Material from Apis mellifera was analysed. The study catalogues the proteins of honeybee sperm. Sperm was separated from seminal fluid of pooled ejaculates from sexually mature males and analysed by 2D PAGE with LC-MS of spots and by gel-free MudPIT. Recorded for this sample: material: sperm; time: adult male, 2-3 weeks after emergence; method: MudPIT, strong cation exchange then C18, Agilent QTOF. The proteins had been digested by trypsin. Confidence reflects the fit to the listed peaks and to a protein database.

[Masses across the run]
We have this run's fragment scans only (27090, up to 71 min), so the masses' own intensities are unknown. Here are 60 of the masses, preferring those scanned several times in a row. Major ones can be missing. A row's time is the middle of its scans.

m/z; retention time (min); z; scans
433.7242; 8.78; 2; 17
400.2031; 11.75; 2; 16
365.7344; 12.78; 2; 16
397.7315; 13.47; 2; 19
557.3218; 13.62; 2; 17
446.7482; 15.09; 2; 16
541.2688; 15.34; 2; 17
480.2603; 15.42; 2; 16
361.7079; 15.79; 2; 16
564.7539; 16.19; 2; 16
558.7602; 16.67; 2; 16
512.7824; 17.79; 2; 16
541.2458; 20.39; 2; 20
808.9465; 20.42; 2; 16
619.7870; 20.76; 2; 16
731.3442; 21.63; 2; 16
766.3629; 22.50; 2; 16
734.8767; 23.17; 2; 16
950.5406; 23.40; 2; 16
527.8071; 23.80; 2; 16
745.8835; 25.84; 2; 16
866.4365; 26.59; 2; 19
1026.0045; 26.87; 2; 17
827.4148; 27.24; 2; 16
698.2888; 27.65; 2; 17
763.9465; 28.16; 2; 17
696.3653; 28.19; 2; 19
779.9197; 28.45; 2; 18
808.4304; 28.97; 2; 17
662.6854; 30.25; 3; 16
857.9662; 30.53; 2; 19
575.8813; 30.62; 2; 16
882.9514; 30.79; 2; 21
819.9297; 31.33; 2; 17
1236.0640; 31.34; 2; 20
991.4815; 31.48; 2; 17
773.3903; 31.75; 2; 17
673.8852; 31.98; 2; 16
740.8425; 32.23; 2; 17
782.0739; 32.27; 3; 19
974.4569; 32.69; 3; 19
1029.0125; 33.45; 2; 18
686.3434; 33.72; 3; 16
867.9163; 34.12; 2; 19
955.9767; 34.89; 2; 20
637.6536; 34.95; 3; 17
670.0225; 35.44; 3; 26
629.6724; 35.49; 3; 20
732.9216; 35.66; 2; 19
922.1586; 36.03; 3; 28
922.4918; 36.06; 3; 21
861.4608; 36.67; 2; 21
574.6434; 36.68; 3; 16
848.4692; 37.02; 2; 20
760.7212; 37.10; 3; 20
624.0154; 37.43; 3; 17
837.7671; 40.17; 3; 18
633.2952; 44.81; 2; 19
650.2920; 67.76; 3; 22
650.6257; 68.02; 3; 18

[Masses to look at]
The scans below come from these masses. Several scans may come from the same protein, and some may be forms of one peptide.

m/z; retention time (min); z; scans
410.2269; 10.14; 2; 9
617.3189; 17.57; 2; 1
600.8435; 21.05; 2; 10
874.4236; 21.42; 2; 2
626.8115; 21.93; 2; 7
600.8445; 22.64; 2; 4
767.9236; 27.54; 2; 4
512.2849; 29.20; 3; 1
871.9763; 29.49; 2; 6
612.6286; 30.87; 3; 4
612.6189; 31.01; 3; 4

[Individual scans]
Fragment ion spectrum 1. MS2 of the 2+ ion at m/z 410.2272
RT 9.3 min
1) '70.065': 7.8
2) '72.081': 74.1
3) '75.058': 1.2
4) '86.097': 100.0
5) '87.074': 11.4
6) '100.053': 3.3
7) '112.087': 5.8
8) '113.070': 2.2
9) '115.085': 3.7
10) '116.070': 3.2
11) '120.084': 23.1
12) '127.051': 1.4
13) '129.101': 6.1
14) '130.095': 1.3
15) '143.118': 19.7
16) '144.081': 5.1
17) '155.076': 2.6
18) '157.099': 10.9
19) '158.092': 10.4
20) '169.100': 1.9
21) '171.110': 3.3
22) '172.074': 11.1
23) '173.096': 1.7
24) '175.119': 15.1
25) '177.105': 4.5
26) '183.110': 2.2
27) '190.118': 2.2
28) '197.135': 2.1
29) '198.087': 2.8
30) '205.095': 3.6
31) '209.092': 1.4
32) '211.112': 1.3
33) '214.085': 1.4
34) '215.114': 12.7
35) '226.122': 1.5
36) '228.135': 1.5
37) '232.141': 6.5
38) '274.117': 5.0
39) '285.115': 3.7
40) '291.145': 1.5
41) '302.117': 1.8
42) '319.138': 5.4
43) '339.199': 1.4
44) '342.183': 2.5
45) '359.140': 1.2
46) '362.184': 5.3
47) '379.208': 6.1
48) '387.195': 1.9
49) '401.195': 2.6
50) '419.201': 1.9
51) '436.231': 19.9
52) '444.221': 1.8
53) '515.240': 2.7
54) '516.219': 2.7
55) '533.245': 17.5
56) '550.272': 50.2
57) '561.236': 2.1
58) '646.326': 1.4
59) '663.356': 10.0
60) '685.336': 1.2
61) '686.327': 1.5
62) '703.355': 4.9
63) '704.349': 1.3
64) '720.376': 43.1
Matched peaks: none
ID: none found

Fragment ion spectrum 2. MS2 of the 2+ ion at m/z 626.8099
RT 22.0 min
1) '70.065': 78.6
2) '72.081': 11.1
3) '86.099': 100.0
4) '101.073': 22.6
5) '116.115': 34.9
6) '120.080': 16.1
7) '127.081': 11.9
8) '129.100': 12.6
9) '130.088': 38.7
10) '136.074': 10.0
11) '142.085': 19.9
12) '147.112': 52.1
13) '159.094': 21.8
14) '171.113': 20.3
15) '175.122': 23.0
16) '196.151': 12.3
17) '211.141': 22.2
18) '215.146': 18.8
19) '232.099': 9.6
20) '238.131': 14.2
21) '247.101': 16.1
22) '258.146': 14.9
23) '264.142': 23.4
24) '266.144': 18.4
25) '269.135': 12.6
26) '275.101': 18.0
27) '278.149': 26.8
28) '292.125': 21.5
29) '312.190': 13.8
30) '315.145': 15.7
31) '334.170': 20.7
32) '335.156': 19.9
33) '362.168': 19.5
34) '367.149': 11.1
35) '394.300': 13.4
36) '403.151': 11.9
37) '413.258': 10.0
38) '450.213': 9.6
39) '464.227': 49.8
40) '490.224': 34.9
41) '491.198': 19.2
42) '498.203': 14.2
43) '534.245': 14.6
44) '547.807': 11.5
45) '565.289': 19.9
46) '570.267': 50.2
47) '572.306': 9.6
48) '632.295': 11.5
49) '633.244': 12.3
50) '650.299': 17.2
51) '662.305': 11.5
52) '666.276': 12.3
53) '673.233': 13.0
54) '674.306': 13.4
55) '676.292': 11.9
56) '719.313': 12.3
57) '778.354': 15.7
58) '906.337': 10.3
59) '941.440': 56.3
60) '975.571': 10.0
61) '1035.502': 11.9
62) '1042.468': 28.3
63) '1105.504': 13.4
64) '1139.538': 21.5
Matched peaks:
y1: 147.112
y2: 278.149
y3: 464.227
y4: 650.299
y5: 778.354
y6: 941.440
y7: 1042.468
y8: 1139.538
y8^2+: 570.267
b2: 211.141
b3: 312.190
y1-H2O: 129.100
y1-NH3: 130.088
y4-H2O: 632.295
internal YQ: 292.125
internal QW: 315.145
internal PTY: 362.168
internal PTYQ: 490.224
internal PTYQW: 676.292
imm(P): 70.065
imm(L/I): 86.099
imm(Q): 101.073
imm(Y): 136.074
imm(W): 159.094
ID: IPTYQWWMK (99%)

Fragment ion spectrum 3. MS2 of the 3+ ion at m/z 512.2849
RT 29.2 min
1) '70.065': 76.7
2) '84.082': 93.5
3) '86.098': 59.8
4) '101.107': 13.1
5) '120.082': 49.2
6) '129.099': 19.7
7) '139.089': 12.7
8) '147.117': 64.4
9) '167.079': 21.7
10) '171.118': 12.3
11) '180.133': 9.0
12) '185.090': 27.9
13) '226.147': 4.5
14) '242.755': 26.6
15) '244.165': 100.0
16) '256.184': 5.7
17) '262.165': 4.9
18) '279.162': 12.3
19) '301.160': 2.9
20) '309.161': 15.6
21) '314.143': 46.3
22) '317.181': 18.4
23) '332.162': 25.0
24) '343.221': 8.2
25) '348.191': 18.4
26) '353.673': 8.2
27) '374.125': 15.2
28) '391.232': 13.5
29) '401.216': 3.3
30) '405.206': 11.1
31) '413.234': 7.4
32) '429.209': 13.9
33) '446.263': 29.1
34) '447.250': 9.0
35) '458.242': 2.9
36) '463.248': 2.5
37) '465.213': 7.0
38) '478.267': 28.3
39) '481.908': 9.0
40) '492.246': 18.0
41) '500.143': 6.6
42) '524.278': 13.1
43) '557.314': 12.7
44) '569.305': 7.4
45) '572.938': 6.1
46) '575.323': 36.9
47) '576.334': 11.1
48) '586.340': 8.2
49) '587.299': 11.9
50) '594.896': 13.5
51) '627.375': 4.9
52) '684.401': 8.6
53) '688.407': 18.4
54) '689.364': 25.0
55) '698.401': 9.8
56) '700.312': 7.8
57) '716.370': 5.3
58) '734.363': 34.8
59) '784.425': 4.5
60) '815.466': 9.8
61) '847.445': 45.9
Matched peaks:
y1: 147.117
y2: 244.165
y3: 391.232
y4: 478.267
y5: 575.323
y6: 688.407
b5: 587.299
b6: 734.363
b7: 847.445
y1-H2O: 129.099
y5-H2O: 557.314
y5-H2O^2+: 279.162
b3-H2O^2+: 185.090
b5-H2O: 569.305
b6-H2O: 716.370
a1: 101.107
internal PSF: 332.162
internal LSF: 348.191
internal PSFP: 429.209
imm(P): 70.065
imm(K-NH3): 84.082
imm(L/I): 86.098
imm(F): 120.082
y5 isotope: 576.334
ID: KEELSFLLPSFPK (99%)

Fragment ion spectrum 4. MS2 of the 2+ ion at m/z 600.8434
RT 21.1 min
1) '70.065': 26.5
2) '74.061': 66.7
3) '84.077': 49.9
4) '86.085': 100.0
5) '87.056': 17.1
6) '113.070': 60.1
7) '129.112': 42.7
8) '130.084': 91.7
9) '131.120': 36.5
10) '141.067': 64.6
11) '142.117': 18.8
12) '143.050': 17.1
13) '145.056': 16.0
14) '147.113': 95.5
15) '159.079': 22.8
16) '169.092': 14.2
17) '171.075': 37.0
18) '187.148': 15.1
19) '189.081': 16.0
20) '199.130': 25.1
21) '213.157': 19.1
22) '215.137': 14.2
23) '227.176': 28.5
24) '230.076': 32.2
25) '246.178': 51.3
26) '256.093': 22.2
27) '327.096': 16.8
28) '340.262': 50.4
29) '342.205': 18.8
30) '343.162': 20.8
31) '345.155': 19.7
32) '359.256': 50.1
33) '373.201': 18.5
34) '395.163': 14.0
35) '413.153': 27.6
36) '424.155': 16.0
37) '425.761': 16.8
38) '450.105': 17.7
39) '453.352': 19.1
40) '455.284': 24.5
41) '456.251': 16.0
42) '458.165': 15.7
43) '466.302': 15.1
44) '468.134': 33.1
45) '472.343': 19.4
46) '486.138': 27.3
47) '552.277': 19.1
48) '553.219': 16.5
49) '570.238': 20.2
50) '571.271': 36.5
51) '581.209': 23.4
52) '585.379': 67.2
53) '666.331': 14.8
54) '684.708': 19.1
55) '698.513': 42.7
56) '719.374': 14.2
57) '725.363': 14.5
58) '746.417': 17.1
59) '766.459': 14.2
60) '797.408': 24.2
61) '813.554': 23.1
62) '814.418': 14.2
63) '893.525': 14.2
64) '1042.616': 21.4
Matched peaks:
y1: 147.113
y2: 246.178
y3: 359.256
y4: 472.343
y6: 698.513
y7: 813.554
y9: 1042.616
b2: 159.079
y1-NH3: 130.084
y8-H2O^2+: 455.284
b2-H2O: 141.067
b3-H2O: 256.093
b5-NH3: 486.138
internal LLI: 340.262
internal DLL: 342.205
internal NDL: 343.162
internal NDLL: 456.251
imm(T): 74.061
imm(N): 87.056
ID: GTDNDLLILVK (99%)

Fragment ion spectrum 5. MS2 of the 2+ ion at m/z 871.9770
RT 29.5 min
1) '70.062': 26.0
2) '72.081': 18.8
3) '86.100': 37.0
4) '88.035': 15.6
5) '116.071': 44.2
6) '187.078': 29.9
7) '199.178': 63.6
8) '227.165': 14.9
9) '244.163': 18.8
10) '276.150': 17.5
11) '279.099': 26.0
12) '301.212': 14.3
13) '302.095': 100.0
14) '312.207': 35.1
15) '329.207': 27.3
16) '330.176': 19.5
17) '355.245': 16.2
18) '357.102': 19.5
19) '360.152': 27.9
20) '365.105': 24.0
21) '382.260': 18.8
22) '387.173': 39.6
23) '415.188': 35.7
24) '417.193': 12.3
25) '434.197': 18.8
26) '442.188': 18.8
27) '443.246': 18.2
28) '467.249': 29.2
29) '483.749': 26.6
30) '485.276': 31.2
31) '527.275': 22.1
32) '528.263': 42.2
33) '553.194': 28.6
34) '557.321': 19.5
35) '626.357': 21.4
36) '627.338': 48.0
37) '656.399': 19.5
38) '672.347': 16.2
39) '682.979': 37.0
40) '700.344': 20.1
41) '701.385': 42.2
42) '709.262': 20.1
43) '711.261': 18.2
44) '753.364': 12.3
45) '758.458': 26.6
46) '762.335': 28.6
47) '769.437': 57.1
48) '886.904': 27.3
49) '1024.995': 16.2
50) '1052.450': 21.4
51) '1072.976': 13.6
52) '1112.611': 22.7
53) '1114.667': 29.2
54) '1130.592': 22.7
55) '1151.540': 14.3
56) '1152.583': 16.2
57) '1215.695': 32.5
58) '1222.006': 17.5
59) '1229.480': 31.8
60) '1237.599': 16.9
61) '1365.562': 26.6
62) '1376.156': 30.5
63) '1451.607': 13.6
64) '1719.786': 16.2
Matched peaks:
y6: 769.437
y9: 1114.667
y10: 1215.695
b2: 187.078
b3: 302.095
b4: 415.188
b5: 528.263
y11-NH3^2+: 656.399
internal DILT: 443.246
imm(P): 70.062
imm(V): 72.081
ID: DADILTFVVPHQFIK (90%)

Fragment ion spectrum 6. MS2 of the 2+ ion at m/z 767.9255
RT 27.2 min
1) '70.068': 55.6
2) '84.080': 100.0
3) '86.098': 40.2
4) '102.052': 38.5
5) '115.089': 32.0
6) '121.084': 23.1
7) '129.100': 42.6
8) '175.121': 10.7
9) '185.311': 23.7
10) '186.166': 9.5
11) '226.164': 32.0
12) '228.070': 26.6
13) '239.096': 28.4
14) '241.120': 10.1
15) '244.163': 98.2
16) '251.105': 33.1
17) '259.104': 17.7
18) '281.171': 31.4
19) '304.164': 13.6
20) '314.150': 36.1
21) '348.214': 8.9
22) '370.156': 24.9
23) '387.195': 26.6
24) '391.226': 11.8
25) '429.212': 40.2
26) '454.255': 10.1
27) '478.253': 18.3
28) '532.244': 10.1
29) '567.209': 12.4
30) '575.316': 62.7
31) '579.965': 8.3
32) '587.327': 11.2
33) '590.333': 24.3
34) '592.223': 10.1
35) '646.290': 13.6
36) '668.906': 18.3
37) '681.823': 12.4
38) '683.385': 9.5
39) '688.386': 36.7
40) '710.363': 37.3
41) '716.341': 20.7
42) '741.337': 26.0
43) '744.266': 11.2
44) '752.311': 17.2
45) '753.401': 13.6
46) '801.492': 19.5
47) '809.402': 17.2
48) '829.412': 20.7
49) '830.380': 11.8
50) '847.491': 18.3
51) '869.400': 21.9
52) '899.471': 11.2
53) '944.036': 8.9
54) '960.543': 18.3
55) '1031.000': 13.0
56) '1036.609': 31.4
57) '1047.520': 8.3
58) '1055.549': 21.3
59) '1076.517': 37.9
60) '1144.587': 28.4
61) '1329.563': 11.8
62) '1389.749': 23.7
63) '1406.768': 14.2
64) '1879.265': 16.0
Same neutral mass as scan 3, at another charge, but 2 min earlier. Recurring here: that scan's y2, y3 and y5.
Matched peaks:
y2: 244.163
y3: 391.226
y4: 478.253
y5: 575.316
y6: 688.386
y7: 801.492
y12: 1406.768
b3: 387.195
b8: 960.543
b10: 1144.587
y1-H2O: 129.100
y12-NH3: 1389.749
b2-NH3: 241.120
b3-NH3: 370.156
b6-H2O: 716.341
b7-H2O: 829.412
internal PSFP: 429.212
imm(P): 70.068
imm(K-NH3): 84.080
imm(L/I): 86.098
imm(E): 102.052
ID: KEELSFLLPSFPK (99%)

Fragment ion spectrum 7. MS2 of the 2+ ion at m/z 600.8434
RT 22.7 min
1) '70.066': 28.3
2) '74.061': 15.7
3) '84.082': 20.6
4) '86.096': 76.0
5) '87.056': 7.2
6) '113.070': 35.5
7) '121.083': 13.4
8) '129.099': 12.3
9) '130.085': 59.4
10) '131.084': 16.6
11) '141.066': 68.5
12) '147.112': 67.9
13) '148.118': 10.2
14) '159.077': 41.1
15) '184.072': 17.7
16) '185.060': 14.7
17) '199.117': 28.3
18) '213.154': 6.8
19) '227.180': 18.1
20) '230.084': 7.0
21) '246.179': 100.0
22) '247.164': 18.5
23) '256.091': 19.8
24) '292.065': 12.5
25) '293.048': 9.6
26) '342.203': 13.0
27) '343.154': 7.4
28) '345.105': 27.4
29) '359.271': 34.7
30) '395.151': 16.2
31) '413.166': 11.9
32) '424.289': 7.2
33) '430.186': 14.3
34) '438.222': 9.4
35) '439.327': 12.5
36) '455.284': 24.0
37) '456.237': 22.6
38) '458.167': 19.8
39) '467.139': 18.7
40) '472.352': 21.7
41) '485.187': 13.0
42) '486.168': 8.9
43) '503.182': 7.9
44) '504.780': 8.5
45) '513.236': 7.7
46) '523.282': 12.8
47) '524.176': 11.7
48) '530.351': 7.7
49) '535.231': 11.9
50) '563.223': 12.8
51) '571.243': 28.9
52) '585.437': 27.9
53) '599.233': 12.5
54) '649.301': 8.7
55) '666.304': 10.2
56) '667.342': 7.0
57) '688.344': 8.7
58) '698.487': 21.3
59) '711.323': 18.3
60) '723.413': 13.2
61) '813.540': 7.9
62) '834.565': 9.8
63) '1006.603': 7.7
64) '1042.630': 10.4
The same precursor as scan 4, but 2 min later. Shared peaks include scan 4's b2, y1, y2, y4, y7 and y9.
Matched peaks:
y1: 147.112
y2: 246.179
y3: 359.271
y4: 472.352
y5: 585.437
y7: 813.540
y9: 1042.630
b2: 159.077
b5: 503.182
y1-NH3: 130.085
y8-H2O^2+: 455.284
b2-H2O: 141.066
b3-H2O: 256.091
b5-NH3: 486.168
b6-NH3: 599.233
b7-H2O: 711.323
a2: 131.084
internal LL: 227.180
internal DLL: 342.203
internal DND: 345.105
internal LILV: 439.327
imm(T): 74.061
imm(K-NH3): 84.082
imm(L/I): 86.096
imm(N): 87.056
y1 isotope: 148.118
ID: GTDNDLLILVK (99%)

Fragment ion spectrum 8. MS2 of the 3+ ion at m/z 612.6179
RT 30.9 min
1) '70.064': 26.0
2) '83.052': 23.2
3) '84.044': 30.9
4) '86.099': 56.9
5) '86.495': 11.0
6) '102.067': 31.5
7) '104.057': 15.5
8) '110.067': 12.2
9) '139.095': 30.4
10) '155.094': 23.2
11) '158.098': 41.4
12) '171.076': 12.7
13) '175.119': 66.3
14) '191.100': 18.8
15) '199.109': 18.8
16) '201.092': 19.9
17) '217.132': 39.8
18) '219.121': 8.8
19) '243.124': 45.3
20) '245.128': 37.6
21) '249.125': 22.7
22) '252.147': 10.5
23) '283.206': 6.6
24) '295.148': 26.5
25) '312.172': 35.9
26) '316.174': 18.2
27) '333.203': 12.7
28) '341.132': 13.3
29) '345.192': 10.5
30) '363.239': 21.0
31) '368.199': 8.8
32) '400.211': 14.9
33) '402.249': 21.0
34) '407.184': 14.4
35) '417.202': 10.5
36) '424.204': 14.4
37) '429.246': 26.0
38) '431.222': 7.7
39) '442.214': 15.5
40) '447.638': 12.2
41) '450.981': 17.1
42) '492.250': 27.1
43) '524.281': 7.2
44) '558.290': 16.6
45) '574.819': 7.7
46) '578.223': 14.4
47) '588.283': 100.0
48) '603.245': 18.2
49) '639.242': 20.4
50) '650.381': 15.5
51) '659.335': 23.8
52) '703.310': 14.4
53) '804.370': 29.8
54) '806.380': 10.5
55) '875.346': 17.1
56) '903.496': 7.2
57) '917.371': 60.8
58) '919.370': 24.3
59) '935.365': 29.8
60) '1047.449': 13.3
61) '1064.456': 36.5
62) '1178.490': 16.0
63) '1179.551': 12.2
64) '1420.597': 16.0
Matched peaks:
y1: 175.119
y2: 312.172
y4: 588.283
y5: 703.310
y6: 804.370
y7: 935.365
y8: 1064.456
b2: 199.109
b4: 417.202
b6: 659.335
y1-NH3: 158.098
y2-NH3: 295.148
y3-NH3: 424.204
y7-H2O: 917.371
y8-NH3: 1047.449
internal PFAEL: 558.290
imm(P): 70.064
imm(E-H2O): 84.044
imm(L/I): 86.099
ID: TPFAELLEMTDFEHR (90%)

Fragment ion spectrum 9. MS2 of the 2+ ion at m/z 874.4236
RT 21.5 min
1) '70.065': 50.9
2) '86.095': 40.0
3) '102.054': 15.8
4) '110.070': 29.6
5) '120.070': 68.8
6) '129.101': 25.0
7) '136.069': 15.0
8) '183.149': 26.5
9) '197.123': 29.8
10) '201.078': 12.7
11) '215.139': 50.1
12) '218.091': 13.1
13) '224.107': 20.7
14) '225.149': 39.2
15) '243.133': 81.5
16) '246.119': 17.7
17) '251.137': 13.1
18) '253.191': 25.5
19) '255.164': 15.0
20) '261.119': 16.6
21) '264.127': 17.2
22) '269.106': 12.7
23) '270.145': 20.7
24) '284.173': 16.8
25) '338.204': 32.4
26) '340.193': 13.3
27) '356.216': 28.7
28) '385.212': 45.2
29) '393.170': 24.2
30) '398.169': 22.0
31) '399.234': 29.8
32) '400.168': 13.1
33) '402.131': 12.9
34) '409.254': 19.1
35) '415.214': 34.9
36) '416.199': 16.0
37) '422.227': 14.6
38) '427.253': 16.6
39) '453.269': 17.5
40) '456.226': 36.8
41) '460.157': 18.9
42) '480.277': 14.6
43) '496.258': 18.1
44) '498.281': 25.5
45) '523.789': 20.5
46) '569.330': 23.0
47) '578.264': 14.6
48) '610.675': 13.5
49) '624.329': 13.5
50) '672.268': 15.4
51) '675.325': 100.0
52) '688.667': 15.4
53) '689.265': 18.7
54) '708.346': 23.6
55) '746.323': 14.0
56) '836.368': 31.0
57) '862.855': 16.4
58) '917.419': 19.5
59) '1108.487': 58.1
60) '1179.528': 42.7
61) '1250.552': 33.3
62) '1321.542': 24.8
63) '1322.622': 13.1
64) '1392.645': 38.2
Matched peaks:
y3: 415.214
y4: 578.264
y5: 675.325
y9: 1108.487
y10: 1179.528
y11: 1250.552
y13: 1392.645
b2: 243.133
b3: 356.216
b4: 427.253
b5: 498.281
b6: 569.330
y1-H2O: 129.101
y2-NH3: 261.119
b3-H2O: 338.204
b4-H2O: 409.254
b5-H2O: 480.277
a1: 102.054
a2: 215.139
internal HM: 269.106
imm(P): 70.065
imm(L/I): 86.095
imm(H): 110.070
ID: ELLAAAAGNFDPYHMK (99%)

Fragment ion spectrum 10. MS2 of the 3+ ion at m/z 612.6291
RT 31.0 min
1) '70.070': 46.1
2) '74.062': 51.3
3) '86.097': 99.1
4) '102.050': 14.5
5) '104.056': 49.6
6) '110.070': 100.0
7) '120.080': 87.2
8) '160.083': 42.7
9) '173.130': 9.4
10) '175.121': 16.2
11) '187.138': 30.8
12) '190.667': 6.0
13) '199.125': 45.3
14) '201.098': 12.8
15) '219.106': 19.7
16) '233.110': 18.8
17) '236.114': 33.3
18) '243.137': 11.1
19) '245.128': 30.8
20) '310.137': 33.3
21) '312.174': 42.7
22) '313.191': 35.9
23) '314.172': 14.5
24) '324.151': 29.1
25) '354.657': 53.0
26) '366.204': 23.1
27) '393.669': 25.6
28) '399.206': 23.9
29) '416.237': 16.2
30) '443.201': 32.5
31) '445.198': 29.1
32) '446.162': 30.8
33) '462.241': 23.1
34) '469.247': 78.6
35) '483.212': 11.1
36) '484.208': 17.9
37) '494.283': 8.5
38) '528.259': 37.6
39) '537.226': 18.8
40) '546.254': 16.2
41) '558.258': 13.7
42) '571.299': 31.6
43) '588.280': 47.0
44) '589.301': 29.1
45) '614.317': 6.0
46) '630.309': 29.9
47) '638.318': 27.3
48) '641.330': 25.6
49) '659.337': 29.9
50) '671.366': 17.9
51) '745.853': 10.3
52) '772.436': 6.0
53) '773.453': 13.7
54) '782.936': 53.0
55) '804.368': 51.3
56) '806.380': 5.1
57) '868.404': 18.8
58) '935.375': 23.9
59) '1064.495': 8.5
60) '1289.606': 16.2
Same precursor as scan 8 and at about the same time. The peaks in common include scan 8's b6, y1, y2, y4, y6 and y7.
Matched peaks:
y1: 175.121
y2: 312.174
y4: 588.280
y6: 804.368
y7: 935.375
y12^2+: 745.853
b5: 546.254
b6: 659.337
b7: 772.436
y6-H2O^2+: 393.669
b4-H2O: 399.206
b5-H2O: 528.259
b6-H2O: 641.330
a1: 74.062
internal AEL: 314.172
internal PFAELL: 671.366
imm(L/I): 86.097
imm(H): 110.070
imm(F): 120.080
ID: TPFAELLEMTDFEHR (99%)

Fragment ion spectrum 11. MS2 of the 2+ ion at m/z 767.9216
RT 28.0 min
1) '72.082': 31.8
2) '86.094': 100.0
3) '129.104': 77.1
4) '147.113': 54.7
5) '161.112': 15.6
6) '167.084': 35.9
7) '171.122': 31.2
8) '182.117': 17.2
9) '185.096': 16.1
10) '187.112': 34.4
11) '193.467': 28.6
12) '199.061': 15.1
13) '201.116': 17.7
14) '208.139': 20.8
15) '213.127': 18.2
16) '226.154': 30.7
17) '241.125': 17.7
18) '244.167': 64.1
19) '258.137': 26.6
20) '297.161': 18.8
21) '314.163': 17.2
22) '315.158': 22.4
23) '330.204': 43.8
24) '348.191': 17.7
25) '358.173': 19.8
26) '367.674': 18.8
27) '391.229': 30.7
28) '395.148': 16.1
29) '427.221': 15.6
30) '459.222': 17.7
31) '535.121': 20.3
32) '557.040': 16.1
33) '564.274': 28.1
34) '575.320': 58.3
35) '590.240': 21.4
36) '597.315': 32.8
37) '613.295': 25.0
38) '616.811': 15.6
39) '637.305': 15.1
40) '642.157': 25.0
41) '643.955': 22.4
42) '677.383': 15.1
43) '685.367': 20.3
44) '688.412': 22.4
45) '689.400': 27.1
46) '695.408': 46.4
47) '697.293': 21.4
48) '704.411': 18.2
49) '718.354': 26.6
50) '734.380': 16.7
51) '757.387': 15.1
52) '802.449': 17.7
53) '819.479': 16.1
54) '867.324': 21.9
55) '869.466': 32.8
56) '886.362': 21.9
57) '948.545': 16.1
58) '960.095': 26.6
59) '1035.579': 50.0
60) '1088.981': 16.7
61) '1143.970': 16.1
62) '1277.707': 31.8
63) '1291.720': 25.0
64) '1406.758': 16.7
Same neutral mass as scan 3, in a different charge state. The peaks in common include that scan's b6, y1, y2, y3, y5 and y6.
Matched peaks:
y1: 147.113
y2: 244.167
y3: 391.229
y5: 575.320
y6: 688.412
y8: 948.545
y9: 1035.579
y11: 1277.707
y12: 1406.758
b2: 258.137
b6: 734.380
b11: 1291.720
y1-H2O: 129.104
y2-H2O: 226.154
b2-NH3: 241.125
internal LSF: 348.191
imm(L/I): 86.094
ID: KEELSFLLPSFPK (90%)

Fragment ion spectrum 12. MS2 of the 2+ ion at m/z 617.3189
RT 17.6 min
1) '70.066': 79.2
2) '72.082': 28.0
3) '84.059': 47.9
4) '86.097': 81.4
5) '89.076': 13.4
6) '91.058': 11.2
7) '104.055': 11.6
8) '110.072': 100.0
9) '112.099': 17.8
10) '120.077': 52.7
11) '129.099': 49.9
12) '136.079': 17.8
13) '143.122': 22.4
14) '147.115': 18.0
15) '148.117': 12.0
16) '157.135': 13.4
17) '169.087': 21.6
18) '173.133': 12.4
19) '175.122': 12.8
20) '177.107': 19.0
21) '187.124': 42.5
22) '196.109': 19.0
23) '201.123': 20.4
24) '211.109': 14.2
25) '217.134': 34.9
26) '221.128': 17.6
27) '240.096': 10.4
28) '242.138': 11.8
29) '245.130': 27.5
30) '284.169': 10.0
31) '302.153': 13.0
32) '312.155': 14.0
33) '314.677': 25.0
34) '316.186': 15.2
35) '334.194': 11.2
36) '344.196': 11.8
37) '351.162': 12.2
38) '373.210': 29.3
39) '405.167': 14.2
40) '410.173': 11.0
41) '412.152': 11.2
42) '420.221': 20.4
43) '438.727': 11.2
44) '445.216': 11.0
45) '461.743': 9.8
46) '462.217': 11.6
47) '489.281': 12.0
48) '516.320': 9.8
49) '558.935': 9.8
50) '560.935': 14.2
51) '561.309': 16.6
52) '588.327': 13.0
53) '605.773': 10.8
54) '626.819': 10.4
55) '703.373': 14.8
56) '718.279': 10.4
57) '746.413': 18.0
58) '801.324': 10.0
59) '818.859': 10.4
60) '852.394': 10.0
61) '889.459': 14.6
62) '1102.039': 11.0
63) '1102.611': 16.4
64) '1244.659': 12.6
Matched peaks: none
ID: not identified

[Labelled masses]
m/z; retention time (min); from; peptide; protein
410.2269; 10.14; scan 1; not assigned; -
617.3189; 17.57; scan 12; not assigned; -
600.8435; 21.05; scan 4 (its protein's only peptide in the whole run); GTDNDLLILVK; Uncharacterized protein LOC113219411 (A0A7M7MWU5) (rests on one peptide)
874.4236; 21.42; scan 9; ELLAAAAGNFDPYHMK; Cytochrome c oxidase subunit 5B, mitochondrial (A0A7M7R8Y5)
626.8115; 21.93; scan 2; IPTYQWWMK; ATP-dependent 6-phosphofructokinase (A0A7M7MPG4)
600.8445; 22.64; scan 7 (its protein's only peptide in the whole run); GTDNDLLILVK; Uncharacterized protein LOC113219411 (A0A7M7MWU5) (rests on one peptide)
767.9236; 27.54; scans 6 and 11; KEELSFLLPSFPK; ATP-dependent 6-phosphofructokinase (A0A7M7MPG4)
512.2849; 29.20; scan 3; KEELSFLLPSFPK; ATP-dependent 6-phosphofructokinase (A0A7M7MPG4)
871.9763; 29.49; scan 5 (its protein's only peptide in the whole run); DADILTFVVPHQFIK; Glycerol-3-phosphate dehydrogenase [NAD(+)] (A0A7M7MN83) (rests on one peptide)
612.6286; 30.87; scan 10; TPFAELLEMTDFEHR; ATP-dependent 6-phosphofructokinase (A0A7M7MPG4)
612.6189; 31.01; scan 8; TPFAELLEMTDFEHR; ATP-dependent 6-phosphofructokinase (A0A7M7MPG4)

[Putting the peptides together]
- Scans 2, 3, 6, 8, 10 and 11: 3 peptides of ATP-dependent 6-phosphofructokinase (LOC724724, A0A7M7MPG4). These scans cover residues 19-31 and 824-847 of its 882 residues.